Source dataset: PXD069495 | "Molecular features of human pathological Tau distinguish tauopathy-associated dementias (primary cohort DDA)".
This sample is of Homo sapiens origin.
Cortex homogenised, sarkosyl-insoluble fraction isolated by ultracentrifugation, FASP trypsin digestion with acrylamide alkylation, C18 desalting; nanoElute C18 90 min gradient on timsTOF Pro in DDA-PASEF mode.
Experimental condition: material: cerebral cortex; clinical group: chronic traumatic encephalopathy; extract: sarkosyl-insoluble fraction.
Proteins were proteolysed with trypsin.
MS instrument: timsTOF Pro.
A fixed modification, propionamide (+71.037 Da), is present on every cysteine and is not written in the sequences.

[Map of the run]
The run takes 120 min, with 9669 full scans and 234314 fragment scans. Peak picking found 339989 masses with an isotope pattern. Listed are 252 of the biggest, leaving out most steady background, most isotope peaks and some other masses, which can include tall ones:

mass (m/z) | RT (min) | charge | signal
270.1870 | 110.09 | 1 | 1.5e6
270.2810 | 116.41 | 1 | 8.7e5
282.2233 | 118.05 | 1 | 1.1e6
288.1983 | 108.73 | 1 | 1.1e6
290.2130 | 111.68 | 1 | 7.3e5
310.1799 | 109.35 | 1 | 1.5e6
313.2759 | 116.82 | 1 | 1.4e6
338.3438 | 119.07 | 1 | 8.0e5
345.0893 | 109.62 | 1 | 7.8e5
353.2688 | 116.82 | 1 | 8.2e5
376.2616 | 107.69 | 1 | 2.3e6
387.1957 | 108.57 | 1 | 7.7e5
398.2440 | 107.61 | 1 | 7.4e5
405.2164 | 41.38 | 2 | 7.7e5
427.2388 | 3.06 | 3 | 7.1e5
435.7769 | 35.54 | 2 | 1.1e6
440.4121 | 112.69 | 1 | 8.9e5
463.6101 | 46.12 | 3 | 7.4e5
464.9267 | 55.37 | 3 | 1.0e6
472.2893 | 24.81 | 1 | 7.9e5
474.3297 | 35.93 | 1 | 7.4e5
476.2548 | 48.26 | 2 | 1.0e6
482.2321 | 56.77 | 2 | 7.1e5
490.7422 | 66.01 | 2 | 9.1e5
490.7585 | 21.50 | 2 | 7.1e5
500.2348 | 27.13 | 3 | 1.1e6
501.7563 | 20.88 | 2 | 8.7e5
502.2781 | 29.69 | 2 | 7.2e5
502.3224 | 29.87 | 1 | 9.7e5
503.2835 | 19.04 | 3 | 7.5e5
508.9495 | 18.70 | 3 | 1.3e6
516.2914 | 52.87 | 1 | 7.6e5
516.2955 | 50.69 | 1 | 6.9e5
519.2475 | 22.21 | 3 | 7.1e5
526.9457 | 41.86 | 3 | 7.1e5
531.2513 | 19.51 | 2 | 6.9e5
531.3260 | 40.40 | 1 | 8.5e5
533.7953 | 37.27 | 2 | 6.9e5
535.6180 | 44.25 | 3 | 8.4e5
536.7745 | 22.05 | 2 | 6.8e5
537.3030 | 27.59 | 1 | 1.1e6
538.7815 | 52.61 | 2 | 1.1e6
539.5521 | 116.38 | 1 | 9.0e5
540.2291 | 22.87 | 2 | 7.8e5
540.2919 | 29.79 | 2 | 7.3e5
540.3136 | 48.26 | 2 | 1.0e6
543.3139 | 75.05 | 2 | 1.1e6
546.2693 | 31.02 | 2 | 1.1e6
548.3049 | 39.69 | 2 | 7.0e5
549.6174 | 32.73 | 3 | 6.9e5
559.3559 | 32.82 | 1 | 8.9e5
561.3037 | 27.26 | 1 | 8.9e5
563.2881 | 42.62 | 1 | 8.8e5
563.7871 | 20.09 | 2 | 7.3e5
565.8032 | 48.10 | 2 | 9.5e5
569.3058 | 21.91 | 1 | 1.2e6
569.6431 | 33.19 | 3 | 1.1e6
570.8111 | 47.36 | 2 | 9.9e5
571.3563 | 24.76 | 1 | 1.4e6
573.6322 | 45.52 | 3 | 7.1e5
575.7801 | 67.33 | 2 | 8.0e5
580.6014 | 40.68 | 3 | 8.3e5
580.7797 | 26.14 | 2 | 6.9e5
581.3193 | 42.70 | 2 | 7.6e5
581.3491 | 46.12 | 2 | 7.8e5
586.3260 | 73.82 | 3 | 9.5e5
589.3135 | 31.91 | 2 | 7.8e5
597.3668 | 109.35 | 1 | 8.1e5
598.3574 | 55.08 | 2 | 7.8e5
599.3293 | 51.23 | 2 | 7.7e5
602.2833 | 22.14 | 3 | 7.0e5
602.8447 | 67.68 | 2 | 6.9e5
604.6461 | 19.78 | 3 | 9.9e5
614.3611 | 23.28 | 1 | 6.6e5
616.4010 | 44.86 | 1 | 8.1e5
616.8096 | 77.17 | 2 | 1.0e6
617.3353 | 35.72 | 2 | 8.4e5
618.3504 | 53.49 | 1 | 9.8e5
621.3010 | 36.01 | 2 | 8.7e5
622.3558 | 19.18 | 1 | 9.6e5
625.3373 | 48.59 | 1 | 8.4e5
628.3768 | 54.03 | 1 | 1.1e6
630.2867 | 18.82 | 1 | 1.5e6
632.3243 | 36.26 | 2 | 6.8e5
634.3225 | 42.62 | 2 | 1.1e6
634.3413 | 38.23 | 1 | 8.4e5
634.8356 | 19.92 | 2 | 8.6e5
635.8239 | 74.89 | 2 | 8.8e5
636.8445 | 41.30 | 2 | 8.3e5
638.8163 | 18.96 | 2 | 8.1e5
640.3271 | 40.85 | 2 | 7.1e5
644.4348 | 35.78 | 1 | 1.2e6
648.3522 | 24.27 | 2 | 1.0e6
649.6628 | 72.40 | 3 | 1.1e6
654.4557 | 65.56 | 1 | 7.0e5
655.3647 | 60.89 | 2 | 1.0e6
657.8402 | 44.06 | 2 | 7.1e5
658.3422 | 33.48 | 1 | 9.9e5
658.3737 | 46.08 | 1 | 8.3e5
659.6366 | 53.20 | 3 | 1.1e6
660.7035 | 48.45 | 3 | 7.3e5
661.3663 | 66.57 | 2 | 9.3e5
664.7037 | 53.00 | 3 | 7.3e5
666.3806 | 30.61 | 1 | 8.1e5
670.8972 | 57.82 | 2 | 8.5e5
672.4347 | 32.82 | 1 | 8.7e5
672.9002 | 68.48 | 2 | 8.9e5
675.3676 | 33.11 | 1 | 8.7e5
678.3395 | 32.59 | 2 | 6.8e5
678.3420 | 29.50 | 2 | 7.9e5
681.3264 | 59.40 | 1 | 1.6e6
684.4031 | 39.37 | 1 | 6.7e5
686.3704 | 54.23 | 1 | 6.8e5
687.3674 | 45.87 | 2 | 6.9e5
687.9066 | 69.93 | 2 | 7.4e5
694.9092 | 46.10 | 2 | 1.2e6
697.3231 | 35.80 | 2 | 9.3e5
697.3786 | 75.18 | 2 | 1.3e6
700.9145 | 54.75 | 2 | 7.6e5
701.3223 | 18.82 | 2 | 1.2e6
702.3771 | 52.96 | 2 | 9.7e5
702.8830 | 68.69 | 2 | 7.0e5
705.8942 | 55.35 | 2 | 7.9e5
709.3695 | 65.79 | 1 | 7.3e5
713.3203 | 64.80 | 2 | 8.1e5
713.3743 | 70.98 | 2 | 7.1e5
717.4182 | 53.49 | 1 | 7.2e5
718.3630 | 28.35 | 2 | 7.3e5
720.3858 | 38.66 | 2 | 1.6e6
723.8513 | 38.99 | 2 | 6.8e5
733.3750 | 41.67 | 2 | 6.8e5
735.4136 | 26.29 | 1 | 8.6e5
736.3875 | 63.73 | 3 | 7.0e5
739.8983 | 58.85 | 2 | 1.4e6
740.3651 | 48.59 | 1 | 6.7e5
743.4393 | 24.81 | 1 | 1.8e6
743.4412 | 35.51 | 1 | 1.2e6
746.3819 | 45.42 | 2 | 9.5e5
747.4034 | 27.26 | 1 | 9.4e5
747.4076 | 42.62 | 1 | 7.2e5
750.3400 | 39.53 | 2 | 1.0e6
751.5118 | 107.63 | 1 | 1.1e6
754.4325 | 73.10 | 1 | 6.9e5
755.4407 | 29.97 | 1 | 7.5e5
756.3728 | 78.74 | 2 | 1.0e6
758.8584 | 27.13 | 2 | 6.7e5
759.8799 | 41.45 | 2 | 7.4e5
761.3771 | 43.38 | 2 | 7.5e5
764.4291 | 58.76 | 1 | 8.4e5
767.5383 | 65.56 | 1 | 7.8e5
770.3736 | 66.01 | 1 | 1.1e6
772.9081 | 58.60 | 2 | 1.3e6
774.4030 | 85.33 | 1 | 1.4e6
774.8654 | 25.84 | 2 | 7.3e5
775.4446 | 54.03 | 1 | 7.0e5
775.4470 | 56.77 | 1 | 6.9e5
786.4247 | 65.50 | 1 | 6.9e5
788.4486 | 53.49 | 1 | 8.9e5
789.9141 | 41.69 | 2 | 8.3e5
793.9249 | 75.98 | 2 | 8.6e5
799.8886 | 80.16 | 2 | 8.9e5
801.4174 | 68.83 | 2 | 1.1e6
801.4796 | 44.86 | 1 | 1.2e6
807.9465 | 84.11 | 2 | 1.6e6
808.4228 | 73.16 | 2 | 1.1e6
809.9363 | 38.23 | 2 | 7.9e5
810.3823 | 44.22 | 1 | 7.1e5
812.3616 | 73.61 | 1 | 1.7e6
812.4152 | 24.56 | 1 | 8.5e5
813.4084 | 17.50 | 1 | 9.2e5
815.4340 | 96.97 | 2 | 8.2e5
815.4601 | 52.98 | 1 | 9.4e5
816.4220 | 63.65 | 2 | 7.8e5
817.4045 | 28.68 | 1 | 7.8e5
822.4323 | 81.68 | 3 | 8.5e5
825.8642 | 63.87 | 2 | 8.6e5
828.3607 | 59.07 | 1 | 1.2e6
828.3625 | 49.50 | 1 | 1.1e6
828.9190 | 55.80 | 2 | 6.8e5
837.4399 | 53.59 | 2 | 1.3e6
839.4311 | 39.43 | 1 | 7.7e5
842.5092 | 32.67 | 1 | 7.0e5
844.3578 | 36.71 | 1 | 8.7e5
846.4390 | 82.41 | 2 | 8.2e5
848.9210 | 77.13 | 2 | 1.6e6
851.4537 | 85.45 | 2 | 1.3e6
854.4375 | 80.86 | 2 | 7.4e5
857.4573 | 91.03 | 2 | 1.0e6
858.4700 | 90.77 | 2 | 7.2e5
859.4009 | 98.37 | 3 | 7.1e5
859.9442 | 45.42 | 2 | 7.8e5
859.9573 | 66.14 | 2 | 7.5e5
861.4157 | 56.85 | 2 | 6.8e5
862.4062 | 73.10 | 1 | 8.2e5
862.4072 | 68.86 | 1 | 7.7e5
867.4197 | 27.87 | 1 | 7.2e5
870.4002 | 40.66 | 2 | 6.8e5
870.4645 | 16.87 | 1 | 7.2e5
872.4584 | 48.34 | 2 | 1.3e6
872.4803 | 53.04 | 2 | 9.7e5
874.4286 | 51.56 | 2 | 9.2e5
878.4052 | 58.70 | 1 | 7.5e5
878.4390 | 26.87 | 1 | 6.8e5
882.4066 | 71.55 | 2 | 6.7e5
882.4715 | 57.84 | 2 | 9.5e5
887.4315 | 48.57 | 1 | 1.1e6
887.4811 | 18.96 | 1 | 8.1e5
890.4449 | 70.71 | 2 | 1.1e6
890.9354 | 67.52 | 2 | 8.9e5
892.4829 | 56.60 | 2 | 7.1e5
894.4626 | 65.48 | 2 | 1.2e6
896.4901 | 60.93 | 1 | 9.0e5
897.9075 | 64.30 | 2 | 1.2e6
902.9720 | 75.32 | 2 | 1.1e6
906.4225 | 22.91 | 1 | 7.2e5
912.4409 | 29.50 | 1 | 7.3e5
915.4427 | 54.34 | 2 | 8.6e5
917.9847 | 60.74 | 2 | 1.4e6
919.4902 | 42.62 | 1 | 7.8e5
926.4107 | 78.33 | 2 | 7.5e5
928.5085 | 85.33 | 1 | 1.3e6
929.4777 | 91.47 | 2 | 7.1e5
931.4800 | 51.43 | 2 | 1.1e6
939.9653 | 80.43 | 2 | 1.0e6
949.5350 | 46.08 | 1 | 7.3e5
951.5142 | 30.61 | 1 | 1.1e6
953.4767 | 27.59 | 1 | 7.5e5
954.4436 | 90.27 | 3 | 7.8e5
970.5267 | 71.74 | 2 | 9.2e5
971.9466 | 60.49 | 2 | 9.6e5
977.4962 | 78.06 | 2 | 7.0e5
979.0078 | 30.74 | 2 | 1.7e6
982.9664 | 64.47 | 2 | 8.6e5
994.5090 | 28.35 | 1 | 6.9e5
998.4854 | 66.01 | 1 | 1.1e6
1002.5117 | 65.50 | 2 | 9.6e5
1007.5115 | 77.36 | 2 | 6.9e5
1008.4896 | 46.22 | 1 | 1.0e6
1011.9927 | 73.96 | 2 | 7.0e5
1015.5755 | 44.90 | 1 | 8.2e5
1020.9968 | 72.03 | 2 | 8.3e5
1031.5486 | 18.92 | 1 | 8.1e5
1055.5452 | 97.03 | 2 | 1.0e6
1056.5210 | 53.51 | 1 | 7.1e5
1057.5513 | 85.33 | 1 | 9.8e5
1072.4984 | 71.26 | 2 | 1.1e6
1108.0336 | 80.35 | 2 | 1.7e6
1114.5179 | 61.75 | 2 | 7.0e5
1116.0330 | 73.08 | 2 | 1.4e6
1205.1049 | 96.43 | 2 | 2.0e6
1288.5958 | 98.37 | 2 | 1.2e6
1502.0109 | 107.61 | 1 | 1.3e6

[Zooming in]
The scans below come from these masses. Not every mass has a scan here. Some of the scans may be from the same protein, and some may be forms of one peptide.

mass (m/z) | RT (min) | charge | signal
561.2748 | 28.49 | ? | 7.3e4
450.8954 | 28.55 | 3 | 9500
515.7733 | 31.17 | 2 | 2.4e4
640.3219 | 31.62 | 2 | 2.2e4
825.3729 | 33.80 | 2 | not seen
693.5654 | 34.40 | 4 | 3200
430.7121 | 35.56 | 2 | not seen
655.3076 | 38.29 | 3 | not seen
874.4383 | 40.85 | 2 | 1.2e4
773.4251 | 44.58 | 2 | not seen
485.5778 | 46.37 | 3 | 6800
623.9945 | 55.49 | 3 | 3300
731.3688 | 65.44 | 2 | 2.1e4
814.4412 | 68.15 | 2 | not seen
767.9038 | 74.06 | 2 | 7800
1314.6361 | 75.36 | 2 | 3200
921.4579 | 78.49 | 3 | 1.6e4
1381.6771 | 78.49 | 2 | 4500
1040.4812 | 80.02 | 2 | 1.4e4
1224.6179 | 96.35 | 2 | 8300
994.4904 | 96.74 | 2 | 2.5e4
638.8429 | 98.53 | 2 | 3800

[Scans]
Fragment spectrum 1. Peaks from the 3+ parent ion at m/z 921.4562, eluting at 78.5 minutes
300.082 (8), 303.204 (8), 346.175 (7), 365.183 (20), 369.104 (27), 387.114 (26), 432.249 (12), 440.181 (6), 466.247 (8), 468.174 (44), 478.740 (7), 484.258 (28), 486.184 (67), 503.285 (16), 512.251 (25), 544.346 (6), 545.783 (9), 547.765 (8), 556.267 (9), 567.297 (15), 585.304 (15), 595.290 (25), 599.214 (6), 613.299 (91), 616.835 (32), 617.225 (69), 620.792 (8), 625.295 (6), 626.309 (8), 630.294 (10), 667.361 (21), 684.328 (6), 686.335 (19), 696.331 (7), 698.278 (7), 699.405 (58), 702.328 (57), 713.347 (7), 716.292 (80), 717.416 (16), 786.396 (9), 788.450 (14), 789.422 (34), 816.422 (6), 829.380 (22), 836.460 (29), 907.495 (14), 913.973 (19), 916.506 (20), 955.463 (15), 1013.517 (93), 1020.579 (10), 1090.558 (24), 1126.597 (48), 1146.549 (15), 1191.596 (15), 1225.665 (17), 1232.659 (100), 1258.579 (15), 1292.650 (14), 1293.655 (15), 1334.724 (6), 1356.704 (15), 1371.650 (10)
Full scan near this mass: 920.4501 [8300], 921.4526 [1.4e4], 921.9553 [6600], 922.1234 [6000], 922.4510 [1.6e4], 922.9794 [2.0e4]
Fragment assignments:
y3 303.204
y7 717.416
y8 788.450
y9 916.506
y10 1090.558
y10^2 545.783
y11 1191.596
y12 1292.650
b6 626.309
b7 713.347
b9 955.463
b12 1258.579
b13 1371.650
y7-18 699.405
b7-17 696.331
y12 M+1 1293.655
Best match: APQVTESIESSELVTTCQAETLAGVK
Certainty: fairly confident
Source protein: A-kinase anchor protein 12 (AKAP12, Q02952)

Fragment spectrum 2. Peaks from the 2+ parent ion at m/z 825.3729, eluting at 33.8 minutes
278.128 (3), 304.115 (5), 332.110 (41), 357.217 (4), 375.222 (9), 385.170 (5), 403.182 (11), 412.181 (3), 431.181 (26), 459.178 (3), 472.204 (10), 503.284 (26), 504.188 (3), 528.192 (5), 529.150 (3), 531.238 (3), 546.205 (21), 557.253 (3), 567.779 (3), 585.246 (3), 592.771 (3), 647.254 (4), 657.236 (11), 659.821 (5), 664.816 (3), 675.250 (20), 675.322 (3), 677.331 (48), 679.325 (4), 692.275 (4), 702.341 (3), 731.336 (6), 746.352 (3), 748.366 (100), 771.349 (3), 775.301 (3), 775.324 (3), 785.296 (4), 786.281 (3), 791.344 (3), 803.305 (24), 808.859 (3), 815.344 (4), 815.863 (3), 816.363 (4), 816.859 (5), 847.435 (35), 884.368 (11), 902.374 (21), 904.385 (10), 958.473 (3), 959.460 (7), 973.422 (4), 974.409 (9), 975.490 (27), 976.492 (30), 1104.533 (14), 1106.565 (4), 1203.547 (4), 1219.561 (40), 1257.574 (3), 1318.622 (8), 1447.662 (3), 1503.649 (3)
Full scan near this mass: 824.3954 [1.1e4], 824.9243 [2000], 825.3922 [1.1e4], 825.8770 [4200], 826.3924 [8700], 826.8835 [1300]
Fragment assignments:
y3 375.222
y4 503.284
y5 677.331
y6 748.366
y7 847.435
y8 975.490
y9 1104.533
y10 1219.561
y11 1318.622
y11^2 659.821
y12 1447.662
b3 332.110
b4 431.181
b5 546.205
b6 675.250
b7 803.305
b8 902.374
b9 973.422
b13 1503.649
y3-18 357.217
y6-17 731.336
y8-17 958.473
b5-18 528.192
b6-18 657.236
b7-18 785.296
b7-17 786.281
b8-18 884.368
a3 304.115
a4 403.182
a6 647.254
precursor-18^2 816.363
precursor-17^2 816.859
int VDEQ 472.204
y8 M+1 976.492
Best match: SDEVDEQVACQEVK
Certainty: confident
Source protein: A-kinase anchor protein 12 (AKAP12, Q02952)

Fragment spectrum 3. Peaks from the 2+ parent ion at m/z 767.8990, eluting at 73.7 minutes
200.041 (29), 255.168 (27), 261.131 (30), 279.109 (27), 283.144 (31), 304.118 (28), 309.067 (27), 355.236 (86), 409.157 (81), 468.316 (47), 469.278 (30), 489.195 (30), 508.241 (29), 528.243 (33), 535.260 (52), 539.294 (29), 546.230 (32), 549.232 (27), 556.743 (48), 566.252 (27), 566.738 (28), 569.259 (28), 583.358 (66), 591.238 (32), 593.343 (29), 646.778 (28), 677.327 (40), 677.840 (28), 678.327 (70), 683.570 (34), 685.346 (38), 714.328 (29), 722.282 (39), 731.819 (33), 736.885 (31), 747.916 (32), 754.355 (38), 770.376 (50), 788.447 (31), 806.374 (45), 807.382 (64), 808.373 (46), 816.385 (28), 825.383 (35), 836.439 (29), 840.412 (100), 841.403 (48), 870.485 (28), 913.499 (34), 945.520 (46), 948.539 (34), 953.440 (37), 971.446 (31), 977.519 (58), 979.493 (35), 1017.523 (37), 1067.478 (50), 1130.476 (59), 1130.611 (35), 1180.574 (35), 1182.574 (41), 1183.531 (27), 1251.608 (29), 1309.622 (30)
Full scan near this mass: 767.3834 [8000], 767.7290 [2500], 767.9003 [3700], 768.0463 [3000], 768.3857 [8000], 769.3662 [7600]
Fragment assignments:
y4 535.260
y6 677.327
y7 806.374
y8 953.440
y9 1067.478
y10 1180.574
b3 355.236
b4 468.316
Best match: ILQLNFEAAMQEK
Certainty: confident
Source protein: Dedicator of cytokinesis protein 9 (DOCK9, Q9BZ29)

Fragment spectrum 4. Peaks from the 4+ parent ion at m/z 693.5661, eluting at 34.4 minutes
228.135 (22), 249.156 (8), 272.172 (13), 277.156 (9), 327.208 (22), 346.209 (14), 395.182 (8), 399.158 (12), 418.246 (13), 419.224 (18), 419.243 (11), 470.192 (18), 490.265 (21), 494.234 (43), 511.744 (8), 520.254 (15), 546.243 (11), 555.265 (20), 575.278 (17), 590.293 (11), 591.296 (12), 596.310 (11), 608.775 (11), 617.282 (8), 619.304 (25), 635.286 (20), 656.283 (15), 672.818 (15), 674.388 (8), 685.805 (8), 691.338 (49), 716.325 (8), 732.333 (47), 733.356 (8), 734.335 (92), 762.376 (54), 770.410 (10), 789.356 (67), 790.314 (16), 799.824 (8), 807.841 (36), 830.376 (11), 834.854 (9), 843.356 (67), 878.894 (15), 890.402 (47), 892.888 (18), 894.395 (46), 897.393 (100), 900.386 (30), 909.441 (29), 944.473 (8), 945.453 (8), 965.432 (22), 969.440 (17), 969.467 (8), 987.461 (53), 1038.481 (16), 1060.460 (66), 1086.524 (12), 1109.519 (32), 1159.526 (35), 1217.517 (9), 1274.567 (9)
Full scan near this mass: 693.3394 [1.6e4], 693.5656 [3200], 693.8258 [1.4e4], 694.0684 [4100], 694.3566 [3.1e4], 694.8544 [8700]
Fragment assignments:
y3 346.209
y4 520.254
y5 635.286
y6 732.333
y7 789.356
y7^2 395.182
y8 890.402
y9 987.461
y9^2 494.234
y10 1086.524
b5 546.243
b7 790.314
b11^2 608.775
b13^2 685.805
b15^2 807.841
b16^2 843.356
b17^2 892.888
y9-18 969.440
b16-17^2 834.854
b21-17^2 1060.460
int PGEDA 470.192
Best match: SSEKNEDFAAHPGEDAVPTGPDCQAK
Certainty: confident
Source protein: A-kinase anchor protein 12 (AKAP12, Q02952)

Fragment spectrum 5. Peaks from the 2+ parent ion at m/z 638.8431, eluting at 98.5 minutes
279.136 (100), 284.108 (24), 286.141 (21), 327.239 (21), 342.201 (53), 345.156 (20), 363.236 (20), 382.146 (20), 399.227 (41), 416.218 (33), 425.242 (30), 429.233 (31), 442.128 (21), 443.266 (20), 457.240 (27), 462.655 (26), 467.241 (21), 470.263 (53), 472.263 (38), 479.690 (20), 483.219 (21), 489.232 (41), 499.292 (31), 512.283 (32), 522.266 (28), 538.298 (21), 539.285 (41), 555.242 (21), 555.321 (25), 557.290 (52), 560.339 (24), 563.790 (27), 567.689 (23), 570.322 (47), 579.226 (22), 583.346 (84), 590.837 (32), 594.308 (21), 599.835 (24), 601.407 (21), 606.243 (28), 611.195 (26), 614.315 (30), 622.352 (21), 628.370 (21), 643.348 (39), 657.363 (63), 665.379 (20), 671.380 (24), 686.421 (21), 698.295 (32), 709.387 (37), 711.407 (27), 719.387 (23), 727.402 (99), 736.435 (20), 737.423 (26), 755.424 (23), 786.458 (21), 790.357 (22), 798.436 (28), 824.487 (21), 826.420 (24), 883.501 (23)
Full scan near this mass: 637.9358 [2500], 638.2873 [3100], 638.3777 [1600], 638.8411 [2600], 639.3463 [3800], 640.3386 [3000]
Fragment assignments:
y2 279.136
b3 342.201
b4 399.227
b5 470.263
b6 583.346
b8 727.402
b8-18 709.387
Best match: DLLGAISGIASPY
Certainty: confident
Source protein: Dedicator of cytokinesis protein 9 (DOCK9, Q9BZ29)

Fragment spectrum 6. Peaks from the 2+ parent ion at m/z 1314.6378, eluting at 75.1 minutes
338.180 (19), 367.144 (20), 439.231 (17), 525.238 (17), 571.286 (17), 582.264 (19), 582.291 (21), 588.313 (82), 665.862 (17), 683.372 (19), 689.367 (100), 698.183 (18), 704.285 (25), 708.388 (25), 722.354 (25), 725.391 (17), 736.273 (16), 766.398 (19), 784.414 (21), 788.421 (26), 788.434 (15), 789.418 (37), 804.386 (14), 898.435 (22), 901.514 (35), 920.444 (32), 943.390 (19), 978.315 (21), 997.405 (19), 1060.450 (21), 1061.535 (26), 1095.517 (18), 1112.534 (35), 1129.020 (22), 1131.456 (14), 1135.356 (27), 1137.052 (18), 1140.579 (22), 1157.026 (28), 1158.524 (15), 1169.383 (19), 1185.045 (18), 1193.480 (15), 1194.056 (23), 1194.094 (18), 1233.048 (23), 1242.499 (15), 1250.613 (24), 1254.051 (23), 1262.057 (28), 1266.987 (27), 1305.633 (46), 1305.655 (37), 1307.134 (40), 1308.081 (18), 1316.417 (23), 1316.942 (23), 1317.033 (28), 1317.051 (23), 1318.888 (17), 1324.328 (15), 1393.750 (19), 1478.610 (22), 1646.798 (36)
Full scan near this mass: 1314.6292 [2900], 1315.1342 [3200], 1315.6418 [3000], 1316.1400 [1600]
Fragment assignments:
y5 588.313
y6 689.367
y7 788.421
y8 901.514
y22^2 1194.056
y23^2 1250.613
b12 1112.534
y5-17 571.286
y22-18^2 1185.045
b6-17 525.238
b12-17 1095.517
precursor-18^2 1305.633
Best match: GALN(+0.98)GQGALNSQEEEEVIVTEVGQR
Certainty: doubtful
Source protein: A-kinase anchor protein 12 (AKAP12, Q02952), if the peptide is right

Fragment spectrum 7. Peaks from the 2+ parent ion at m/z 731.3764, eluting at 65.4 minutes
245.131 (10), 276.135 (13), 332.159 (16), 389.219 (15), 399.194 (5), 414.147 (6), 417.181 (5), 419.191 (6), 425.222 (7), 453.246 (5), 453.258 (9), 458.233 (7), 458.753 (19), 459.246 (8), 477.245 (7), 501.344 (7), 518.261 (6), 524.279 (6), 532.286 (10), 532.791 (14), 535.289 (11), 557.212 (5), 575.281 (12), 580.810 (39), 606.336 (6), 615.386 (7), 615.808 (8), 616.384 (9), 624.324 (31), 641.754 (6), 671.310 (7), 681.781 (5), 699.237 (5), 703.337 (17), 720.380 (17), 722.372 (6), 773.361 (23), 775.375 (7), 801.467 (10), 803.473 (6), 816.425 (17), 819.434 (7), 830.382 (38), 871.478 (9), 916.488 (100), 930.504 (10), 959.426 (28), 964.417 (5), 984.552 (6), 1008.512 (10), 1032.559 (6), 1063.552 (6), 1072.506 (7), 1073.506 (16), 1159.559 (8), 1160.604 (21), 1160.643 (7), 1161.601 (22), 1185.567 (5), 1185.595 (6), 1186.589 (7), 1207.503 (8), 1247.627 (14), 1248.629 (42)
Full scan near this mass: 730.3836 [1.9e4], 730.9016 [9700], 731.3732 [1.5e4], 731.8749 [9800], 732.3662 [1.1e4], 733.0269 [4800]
Fragment assignments:
y5 535.289
y6 606.336
y7 720.380
y8 819.434
y9 916.488
y9^2 458.753
y10 1063.552
y10^2 532.286
y11 1160.604
y11^2 580.810
y12 1247.627
y12^2 624.324
b4 399.194
y5-17 518.261
y7-17 703.337
y12-17^2 615.808
precursor-18^2 722.372
int SPF 332.159
y11 M+1 1161.601
Best match: DVSPFPVNAGMTVK
Certainty: confident
Source protein: Dedicator of cytokinesis protein 9 (DOCK9, Q9BZ29)
Probably mixed in: FQLLEGPPESMGR/2 at m/z 730.87, with b2 276.135, b3 389.219, y7 773.361, y8 830.382, y9 959.426, y10 1072.506, y11 1185.595

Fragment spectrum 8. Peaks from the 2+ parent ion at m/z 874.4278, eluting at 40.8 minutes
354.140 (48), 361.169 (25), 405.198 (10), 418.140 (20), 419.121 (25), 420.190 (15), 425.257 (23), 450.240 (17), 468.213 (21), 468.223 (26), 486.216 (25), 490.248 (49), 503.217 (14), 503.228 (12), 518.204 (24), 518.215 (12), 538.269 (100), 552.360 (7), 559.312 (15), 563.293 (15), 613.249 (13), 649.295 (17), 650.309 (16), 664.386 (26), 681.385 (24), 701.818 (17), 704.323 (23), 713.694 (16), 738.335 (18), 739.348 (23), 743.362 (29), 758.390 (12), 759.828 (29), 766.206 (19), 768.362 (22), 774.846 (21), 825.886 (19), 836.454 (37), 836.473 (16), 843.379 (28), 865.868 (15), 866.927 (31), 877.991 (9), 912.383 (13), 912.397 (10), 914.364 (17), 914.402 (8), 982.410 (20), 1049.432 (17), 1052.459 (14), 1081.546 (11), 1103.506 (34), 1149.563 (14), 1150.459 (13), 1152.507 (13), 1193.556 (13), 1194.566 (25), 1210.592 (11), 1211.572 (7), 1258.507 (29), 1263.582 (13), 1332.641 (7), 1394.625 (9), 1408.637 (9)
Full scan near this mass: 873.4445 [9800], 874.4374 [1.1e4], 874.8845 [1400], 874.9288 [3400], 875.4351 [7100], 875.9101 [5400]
Fragment assignments:
y4 538.269
y6 738.335
y7 912.397
y10 1263.582
y12^2 704.323
y13^2 768.362
b8 836.454
b10 1081.546
b11 1210.592
y5-18 649.295
y13-17^2 759.828
b7-18 681.385
b11-17 1193.556
Best match: VLQGSITHCAEPYMK
Certainty: confident
Source protein: Dedicator of cytokinesis protein 9 (DOCK9, Q9BZ29)

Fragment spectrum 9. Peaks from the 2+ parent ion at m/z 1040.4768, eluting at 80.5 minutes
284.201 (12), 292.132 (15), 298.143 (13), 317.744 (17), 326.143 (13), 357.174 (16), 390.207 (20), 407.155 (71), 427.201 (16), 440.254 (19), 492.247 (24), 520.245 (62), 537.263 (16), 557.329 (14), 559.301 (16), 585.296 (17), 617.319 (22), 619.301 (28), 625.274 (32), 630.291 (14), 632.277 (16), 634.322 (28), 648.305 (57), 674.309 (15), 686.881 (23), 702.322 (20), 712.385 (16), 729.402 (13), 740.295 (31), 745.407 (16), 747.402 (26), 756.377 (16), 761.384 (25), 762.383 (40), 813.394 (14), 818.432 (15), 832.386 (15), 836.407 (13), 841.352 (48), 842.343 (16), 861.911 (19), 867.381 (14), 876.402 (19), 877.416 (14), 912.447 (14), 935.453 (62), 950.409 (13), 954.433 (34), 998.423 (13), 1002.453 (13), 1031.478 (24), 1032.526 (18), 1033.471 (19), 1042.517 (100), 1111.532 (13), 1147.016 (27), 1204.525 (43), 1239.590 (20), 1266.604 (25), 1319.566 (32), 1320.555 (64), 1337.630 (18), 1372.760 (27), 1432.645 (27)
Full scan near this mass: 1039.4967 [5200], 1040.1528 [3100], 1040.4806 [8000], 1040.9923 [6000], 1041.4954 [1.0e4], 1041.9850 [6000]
Fragment assignments:
y4 625.274
y5 740.295
y6 841.352
y7 954.433
y9 1204.525
y10 1319.566
y11 1432.645
b2 292.132
b3 407.155
b4 520.245
b5 648.305
b6 761.384
b7 876.402
b10 1239.590
y15-17^2 950.409
b5-18 630.291
a4 492.247
precursor-18^2 1031.478
Best match: YQDLQLDYSLTDEFCR
Certainty: confident
Source protein: Dedicator of cytokinesis protein 9 (DOCK9, Q9BZ29)

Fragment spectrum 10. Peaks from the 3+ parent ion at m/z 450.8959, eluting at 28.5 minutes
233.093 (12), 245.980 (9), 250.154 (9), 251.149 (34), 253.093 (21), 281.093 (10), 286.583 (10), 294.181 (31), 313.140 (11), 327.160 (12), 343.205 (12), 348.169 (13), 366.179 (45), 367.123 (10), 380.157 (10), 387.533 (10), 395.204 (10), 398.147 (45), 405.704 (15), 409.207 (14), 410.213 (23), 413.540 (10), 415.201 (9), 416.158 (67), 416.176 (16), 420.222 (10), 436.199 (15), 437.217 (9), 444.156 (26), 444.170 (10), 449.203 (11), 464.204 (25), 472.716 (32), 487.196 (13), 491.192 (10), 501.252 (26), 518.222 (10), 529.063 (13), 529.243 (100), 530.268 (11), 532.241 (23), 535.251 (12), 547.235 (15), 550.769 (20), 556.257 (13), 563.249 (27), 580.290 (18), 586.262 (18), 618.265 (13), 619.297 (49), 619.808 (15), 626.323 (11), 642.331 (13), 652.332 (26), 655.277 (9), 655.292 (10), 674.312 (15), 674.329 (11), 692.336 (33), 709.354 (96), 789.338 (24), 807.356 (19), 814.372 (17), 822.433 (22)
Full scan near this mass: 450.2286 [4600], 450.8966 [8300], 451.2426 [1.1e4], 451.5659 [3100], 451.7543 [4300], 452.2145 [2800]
Fragment assignments:
y2 294.181
y3 409.207
y5 652.332
y6 709.354
y7 822.433
y9^2 550.769
y10^2 619.297
b2 251.149
b3 366.179
b4 529.243
b5 642.331
b7 814.372
y6-17 692.336
b3-18 348.169
int HDY 416.158
int GDKD 416.176
int DYIG 449.203
Best match: LHDYIGDKDFK
Certainty: confident
Source protein: Puromycin-sensitive aminopeptidase (NPEPPS, P55786) (or a close relative)

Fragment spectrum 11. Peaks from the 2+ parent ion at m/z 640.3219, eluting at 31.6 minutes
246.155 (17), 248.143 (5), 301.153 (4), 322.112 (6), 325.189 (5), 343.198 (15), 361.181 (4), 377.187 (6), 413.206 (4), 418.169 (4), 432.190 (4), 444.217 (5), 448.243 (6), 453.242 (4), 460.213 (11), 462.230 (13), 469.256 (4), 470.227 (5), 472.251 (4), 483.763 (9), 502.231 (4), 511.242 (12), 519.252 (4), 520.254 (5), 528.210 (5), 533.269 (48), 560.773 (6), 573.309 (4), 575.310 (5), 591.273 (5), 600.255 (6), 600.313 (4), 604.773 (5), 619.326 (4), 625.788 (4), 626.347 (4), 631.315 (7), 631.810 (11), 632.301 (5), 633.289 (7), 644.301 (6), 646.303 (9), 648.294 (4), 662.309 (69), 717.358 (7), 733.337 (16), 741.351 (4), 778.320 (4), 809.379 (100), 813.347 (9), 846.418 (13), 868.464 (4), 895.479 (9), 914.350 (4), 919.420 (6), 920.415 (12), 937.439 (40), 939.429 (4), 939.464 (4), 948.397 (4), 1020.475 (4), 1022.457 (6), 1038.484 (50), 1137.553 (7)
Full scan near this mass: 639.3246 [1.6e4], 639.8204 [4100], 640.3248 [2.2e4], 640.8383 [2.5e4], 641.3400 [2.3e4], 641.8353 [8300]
Fragment assignments:
y2 246.155
y3 361.181
y4 462.230
y5 533.269
y6 662.309
y7 809.379
y8 937.439
y9 1038.484
y10 1137.553
b4 343.198
y4-18 444.217
y6-18 644.301
y8-18 919.420
y8-17 920.415
y8-18^2 460.213
y9-18 1020.475
y10-17^2 560.773
b4-18 325.189
b5-18 453.242
b6-18 600.313
precursor-18^2 631.315
precursor-17^2 631.810
Best match: AAVTQFEATDAR
Certainty: confident
Source protein: Puromycin-sensitive aminopeptidase (NPEPPS, P55786) (or a close relative)

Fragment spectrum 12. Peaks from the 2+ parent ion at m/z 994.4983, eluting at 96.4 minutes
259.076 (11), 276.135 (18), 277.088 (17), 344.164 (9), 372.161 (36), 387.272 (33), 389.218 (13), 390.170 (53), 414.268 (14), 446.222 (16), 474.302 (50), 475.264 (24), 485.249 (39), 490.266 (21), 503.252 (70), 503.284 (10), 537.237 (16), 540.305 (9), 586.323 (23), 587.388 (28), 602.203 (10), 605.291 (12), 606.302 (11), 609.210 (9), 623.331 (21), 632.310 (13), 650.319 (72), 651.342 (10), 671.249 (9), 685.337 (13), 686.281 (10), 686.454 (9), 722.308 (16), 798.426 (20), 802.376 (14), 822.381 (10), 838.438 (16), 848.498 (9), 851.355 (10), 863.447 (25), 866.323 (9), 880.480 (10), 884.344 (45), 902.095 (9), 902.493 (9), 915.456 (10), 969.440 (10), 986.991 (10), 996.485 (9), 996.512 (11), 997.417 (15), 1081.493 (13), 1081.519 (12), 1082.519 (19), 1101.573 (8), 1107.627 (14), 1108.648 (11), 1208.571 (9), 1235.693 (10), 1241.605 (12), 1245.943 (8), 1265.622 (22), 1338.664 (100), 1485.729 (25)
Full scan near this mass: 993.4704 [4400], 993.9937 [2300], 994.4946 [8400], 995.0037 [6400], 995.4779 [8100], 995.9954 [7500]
Fragment assignments:
y7 848.498
y10 1241.605
y11 1338.664
y12 1485.729
b2 277.088
b3 390.170
b4 503.252
b5 650.319
b2-18 259.076
b3-18 372.161
b4-18 485.249
b5-64 586.323
b5-18 632.310
Best match: EM(+15.99)LLFPYDDFQTAILR
Certainty: fairly confident
Source protein: Dedicator of cytokinesis protein 9 (DOCK9, Q9BZ29)

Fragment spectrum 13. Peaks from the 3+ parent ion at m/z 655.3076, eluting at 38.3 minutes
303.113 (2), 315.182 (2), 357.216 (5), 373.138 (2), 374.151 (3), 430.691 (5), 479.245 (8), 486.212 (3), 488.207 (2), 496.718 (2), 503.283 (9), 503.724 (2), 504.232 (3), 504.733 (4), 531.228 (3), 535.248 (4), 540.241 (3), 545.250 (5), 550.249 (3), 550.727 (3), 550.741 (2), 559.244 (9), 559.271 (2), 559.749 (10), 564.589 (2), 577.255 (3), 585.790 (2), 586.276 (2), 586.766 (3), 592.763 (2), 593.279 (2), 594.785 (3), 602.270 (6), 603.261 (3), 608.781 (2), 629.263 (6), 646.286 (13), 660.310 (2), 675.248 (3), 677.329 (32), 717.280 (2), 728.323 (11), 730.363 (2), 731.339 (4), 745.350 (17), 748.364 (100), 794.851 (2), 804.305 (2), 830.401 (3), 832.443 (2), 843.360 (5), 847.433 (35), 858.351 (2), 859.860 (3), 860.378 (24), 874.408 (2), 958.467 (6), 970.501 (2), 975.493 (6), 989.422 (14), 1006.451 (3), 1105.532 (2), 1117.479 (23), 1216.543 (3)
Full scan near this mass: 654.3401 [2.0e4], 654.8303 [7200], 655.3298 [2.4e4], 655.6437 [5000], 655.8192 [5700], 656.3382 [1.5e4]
Relative to scan 2, the neutral mass is about 314.17 Da heavier. The peaks in common include scan 2's y4, y5, y6, y7 and y8. Shifted by that mass: scan 2's b3 to 646.286 (b5 here), b4 to 745.350 (b6 here), b5 to 860.378 (b7 here), b6 to 989.422 (b8 here), b7 to 1117.479 (b9 here).
Fragment assignments:
y4 503.283
y5 677.329
y6 748.364
y7 847.433
y8 975.493
y15^3 593.279
b2 315.182
b5 646.286
b6 745.350
b7 860.378
b7^2 430.691
b8 989.422
b9 1117.479
b9^2 559.244
b10 1216.543
b10^2 608.781
b14^2 859.860
y3-18 357.216
y6-18 730.363
y6-17 731.339
y7-17 830.401
y8-17 958.467
y8-18^2 479.245
b5-17 629.263
b6-17 728.323
b7-17 843.360
b8-18^2 486.212
b9-17^2 550.727
int CQ 303.113
int DEQ 373.138
int ACQ 374.151
b9^2 M+1 559.749
Best match: WKSDEVDEQVACQEVK
Certainty: confident
Source protein: A-kinase anchor protein 12 (AKAP12, Q02952)

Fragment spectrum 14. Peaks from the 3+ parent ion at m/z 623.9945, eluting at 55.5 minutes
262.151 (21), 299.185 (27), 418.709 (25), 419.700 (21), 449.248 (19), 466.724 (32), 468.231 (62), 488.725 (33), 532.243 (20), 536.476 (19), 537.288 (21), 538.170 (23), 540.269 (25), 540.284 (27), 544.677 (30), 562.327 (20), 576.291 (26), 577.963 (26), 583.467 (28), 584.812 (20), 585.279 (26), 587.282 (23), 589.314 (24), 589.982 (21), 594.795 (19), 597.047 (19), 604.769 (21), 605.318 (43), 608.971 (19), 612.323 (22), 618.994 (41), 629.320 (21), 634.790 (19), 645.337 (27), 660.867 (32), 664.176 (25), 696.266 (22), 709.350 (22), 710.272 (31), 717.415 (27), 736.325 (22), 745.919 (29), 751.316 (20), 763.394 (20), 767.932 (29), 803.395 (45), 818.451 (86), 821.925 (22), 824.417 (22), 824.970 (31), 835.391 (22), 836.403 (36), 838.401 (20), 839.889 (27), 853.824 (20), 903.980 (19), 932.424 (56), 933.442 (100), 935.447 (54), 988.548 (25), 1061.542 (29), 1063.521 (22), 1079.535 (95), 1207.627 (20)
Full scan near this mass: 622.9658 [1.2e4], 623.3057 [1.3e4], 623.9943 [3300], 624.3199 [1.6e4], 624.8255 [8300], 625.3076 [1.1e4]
Fragment assignments:
y5 562.327
y7 824.417
y10 1079.535
y10^2 540.269
y11 1207.627
y12^2 660.867
y13^2 717.415
y14^2 767.932
y15^2 818.451
y10-18 1061.542
b5-18 532.243
b6-18 645.337
Best match: SM(+15.99)TTILKPSADFLTSNK
Certainty: confident
Source protein: Dedicator of cytokinesis protein 9 (DOCK9, Q9BZ29)

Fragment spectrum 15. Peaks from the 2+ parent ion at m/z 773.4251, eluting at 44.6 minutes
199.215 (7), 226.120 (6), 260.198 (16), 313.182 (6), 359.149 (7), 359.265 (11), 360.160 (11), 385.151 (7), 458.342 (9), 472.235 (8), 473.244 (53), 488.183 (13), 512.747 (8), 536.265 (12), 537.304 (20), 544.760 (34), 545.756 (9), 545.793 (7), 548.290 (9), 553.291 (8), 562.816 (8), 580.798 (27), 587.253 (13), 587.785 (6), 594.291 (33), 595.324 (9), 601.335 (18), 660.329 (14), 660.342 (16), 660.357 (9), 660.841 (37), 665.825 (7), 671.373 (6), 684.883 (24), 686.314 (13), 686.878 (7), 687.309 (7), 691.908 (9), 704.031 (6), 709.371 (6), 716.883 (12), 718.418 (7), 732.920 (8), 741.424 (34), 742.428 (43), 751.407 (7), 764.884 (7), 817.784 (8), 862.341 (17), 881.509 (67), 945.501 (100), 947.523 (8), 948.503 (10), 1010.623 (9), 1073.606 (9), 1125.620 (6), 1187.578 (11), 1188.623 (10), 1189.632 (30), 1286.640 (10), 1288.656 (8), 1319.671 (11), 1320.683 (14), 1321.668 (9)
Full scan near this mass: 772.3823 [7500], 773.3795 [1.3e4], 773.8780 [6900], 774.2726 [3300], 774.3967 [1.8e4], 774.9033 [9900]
Fragment assignments:
y2 260.198
y3 359.265
y4 458.342
y8 945.501
y9 1073.606
y9^2 537.304
y10 1188.623
y11 1319.671
y11^2 660.342
y12^2 716.883
b4 473.244
b5 601.335
b9^2 544.760
b10 1187.578
b10^2 594.291
b11 1286.640
y8-64 881.509
y12-64^2 684.883
precursor-64^2 741.424
int LMD 360.160
int PEM(+15.99)N 488.183
int PEM(+15.99)NV 587.253
int PEM(+15.99)NVV 686.314
y11 M+1 1320.683
Best match: ILMDKPEM(+15.99)NVVLK
Certainty: confident
Source protein: Puromycin-sensitive aminopeptidase (NPEPPS, P55786)

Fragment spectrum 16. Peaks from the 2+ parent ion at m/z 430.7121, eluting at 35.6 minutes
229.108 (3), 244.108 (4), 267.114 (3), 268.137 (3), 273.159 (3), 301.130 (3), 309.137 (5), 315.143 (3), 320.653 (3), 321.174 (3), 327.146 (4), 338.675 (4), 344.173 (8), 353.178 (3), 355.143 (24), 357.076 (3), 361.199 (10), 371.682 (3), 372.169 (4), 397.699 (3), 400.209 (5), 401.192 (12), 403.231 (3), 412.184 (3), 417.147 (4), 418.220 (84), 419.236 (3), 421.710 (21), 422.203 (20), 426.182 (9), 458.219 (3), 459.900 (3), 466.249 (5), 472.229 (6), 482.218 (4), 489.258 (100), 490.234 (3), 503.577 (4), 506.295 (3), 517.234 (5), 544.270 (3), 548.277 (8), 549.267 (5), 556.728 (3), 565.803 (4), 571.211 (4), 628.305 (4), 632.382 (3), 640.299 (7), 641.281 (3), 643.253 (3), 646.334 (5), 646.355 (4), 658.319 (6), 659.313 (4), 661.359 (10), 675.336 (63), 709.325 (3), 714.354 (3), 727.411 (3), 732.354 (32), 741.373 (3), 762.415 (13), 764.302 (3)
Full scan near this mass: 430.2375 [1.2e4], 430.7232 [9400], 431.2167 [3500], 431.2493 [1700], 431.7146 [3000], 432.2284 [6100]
Fragment assignments:
y2 361.199
y3 418.220
y4 489.258
y5 675.336
y6 732.354
b3 372.169
y3-18 400.209
y3-17 401.192
y4-17 472.229
b3-17 355.143
b4-17 426.182
b5-18 482.218
a3 344.173
precursor-18^2 421.710
precursor-17^2 422.203
int GW 244.108
int GWA 315.143
Best match: QGWAGWR
Certainty: confident
Source protein: A-kinase anchor protein 12 (AKAP12, Q02952)

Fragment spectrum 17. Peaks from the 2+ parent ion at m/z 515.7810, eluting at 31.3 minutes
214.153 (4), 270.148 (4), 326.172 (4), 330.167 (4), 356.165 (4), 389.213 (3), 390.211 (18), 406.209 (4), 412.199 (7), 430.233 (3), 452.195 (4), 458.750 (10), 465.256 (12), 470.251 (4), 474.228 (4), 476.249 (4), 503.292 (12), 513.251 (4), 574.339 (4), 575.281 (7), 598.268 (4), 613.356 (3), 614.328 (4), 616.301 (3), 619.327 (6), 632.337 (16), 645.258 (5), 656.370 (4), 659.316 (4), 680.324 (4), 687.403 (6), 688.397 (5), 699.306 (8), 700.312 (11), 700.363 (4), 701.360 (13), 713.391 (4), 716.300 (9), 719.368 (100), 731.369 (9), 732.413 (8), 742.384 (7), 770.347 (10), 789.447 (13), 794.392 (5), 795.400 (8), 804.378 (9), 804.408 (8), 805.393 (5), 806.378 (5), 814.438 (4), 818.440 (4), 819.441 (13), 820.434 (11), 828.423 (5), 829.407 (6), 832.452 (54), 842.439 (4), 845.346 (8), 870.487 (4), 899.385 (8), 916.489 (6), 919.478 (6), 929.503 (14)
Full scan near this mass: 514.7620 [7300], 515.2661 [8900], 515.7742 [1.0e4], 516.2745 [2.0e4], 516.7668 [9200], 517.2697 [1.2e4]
Fragment assignments:
y3 390.211
y4 503.292
y5 632.337
y6 719.368
y7 832.452
y8 929.503
y8^2 465.256
y5-18 614.328
y6-18 701.360
y7-18 814.438
int LSE 330.167
Best match: TPLSEISQR
Certainty: confident
Source protein: Dedicator of cytokinesis protein 9 (DOCK9, Q9BZ29)

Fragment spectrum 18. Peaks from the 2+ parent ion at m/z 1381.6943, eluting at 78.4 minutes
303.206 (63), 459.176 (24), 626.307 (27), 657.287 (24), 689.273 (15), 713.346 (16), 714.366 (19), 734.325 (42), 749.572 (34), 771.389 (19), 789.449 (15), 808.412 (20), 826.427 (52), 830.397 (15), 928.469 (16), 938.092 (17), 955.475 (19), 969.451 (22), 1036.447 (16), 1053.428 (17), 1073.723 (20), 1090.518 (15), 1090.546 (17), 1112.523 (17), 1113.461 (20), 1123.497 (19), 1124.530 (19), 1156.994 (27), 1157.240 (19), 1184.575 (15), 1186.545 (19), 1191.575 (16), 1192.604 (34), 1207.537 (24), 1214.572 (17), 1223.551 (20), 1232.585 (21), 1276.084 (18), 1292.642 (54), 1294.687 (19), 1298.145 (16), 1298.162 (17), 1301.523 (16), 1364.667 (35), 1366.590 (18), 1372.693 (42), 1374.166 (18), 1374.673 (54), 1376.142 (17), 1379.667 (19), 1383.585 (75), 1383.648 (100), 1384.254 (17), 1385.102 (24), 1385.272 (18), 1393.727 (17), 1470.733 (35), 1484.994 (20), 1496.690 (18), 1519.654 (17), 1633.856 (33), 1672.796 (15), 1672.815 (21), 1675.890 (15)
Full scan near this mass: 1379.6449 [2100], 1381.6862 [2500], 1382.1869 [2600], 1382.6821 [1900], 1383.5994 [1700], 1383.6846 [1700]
Same neutral mass as scan 1, in a different charge state and at about the same time. Shared peaks include that scan's b6, b7, b9, y3, y10 and y12.
Fragment assignments:
y3 303.206
y10 1090.546
y12 1292.642
y15 1633.856
b6 626.307
b7 713.346
b8 826.427
b9 955.475
b14 1470.733
b16 1672.815
y13-17 1374.673
b8-18 808.412
b11-17 1112.523
precursor-18^2 1372.693
Best match: APQVTESIESSELVTTCQAETLAGVK
Certainty: fairly confident
Source protein: A-kinase anchor protein 12 (AKAP12, Q02952)

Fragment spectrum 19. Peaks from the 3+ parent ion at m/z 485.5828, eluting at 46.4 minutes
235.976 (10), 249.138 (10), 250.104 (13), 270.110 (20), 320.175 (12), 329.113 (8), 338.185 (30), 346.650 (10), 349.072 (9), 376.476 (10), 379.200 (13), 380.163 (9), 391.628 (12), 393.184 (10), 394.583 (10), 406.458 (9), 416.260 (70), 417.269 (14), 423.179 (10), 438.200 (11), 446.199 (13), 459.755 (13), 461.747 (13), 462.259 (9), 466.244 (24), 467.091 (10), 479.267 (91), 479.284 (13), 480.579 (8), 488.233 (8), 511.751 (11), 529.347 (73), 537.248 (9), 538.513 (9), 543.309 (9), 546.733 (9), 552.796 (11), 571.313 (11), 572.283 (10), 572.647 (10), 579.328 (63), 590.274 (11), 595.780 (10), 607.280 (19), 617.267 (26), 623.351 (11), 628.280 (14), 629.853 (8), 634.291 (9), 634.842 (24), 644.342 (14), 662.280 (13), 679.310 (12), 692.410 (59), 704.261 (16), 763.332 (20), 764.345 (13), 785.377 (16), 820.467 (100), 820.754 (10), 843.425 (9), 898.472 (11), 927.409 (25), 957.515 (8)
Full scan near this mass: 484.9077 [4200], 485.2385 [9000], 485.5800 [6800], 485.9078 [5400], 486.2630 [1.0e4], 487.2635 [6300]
Fragment assignments:
y3 416.260
y4 529.347
y5 692.410
y6 820.467
y7^2 479.267
y9^2 579.328
y10^2 634.842
b7 763.332
b6-18 617.267
a3 270.110
int SIH 338.185
int SIHQ 466.244
Best match: DAE(-18.01)SIHQYLLQR
Certainty: leaning
Other possibilities: D(-18.01)AESIHQYLLQR, doubtful
Source protein: Puromycin-sensitive aminopeptidase (NPEPPS, P55786)

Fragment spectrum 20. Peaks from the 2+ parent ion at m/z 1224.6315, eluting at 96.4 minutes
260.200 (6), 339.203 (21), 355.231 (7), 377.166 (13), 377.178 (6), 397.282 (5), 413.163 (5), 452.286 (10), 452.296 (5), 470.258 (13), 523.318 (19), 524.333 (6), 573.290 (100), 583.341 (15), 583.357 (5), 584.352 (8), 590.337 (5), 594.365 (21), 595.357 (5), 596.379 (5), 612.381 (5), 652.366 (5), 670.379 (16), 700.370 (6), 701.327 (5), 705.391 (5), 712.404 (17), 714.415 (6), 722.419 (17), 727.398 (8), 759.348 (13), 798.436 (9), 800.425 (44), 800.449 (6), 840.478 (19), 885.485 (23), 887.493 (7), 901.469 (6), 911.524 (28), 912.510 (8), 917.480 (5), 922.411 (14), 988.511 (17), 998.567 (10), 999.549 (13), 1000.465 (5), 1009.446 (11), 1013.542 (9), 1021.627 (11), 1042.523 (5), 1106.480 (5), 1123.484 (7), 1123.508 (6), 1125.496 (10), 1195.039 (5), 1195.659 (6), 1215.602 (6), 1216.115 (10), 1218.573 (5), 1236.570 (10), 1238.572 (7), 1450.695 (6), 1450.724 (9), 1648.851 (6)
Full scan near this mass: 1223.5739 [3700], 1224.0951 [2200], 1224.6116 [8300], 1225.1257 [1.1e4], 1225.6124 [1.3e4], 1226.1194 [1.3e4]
Relative to scan 5, the neutral mass is about 1171.58 Da heavier. Recurring here: scan 5's b5, b6 and b8. Moved by the same mass: scan 5's y2 to 1450.724 (y13 here).
Fragment assignments:
y7 800.425
y8 901.469
y9 988.511
y13 1450.724
b5 470.258
b6 583.341
b7 670.379
b8 727.398
b9 840.478
b10 911.524
b11 998.567
b17 1648.851
b7-18 652.366
precursor-17^2 1216.115
Best match: DLLGAISGIASPYTTSTPNINSVR(+0.98)
Certainty: tentative
Other possibilities: DLLGAISGIASPYTTSTPNIN(+0.98)SVR, doubtful; DLLGAISGIASPYTTSTPN(+0.98)INSVR, doubtful
Source protein: Dedicator of cytokinesis protein 9 (DOCK9, Q9BZ29)

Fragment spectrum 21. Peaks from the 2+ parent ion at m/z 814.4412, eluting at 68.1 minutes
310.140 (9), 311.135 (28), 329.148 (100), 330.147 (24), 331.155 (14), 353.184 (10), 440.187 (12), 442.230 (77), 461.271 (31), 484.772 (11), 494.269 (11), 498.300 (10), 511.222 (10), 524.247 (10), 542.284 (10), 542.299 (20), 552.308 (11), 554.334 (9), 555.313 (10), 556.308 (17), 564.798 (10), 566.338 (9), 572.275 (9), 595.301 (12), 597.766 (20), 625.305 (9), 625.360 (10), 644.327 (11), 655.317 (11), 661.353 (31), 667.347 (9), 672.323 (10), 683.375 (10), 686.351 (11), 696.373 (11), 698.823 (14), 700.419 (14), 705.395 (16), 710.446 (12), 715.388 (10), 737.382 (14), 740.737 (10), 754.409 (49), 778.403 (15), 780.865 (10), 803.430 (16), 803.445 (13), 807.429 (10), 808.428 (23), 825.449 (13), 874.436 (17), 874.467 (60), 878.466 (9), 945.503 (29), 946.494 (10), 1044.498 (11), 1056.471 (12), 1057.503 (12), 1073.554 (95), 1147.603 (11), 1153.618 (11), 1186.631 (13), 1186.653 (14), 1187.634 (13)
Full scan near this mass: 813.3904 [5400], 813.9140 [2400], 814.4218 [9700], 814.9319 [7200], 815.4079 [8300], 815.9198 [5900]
Fragment assignments:
y2 329.148
y3 442.230
y4 555.313
y5 683.375
b9 945.503
b10 1073.554
b11 1186.653
y2-18 311.135
Best match: LSSIRTEASQLLYF
Certainty: tentative
Source protein: Dedicator of cytokinesis protein 9 (DOCK9, Q9BZ29), if the peptide is right

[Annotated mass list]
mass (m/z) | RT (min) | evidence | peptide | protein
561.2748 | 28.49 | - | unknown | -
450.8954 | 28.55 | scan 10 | LHDYIGDKDFK | NPEPPS (or a close relative)
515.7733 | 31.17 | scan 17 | TPLSEISQR | DOCK9
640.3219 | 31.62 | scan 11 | AAVTQFEATDAR | NPEPPS (or a close relative)
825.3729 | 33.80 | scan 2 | SDEVDEQVACQEVK | AKAP12
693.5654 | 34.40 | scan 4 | SSEKNEDFAAHPGEDAVPTGPDCQAK | AKAP12
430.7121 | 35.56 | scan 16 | QGWAGWR | AKAP12
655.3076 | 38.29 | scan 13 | WKSDEVDEQVACQEVK | AKAP12
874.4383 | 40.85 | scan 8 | VLQGSITHCAEPYMK | DOCK9
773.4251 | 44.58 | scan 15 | ILMDKPEM(+15.99)NVVLK | NPEPPS
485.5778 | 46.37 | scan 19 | DAE(-18.01)SIHQYLLQR (site uncertain) | NPEPPS
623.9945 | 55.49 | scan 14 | SM(+15.99)TTILKPSADFLTSNK | DOCK9
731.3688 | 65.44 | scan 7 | DVSPFPVNAGMTVK | DOCK9
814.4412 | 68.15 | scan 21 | LSSIRTEASQLLYF (uncertain) | DOCK9, if the peptide is right
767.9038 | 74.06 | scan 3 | ILQLNFEAAMQEK | DOCK9
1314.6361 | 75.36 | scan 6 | GALN(+0.98)GQGALNSQEEEEVIVTEVGQR (only a guess) | AKAP12, if the peptide is right
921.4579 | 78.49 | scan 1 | APQVTESIESSELVTTCQAETLAGVK | AKAP12
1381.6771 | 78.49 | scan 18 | APQVTESIESSELVTTCQAETLAGVK | AKAP12
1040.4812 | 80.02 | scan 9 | YQDLQLDYSLTDEFCR | DOCK9
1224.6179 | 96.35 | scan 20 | DLLGAISGIASPYTTSTPNINSVR(+0.98) (site uncertain) | DOCK9
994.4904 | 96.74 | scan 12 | EM(+15.99)LLFPYDDFQTAILR | DOCK9
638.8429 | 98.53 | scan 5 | DLLGAISGIASPY | DOCK9

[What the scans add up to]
- Scans 1, 2, 4, 13, 16 and 18: 5 peptides of A-kinase anchor protein 12 (AKAP12, Q02952). These scans cover residues 302-308, 1123-1148, 1457-1482 and 1510-1525 of its 1782 residues. Scan 6 may belong here too.
- Scans 3, 5, 7, 8, 9, 12, 14, 17 and 20: 9 peptides of Dedicator of cytokinesis protein 9 (DOCK9, Q9BZ29). These scans cover residues 72-87, 279-291, 482-496, 939-955, 1095-1110, 1184-1197, 1225-1248 and 1823-1831 of its 2069 residues. Scan 21 may belong here too.
- Scans 10, 11, 15 and 19: 4 peptides of Puromycin-sensitive aminopeptidase (NPEPPS, P55786). These scans cover residues 174-185, 448-458, 559-571 and 901-912 of its 919 residues. 2 of the peptides could also come from a close relative.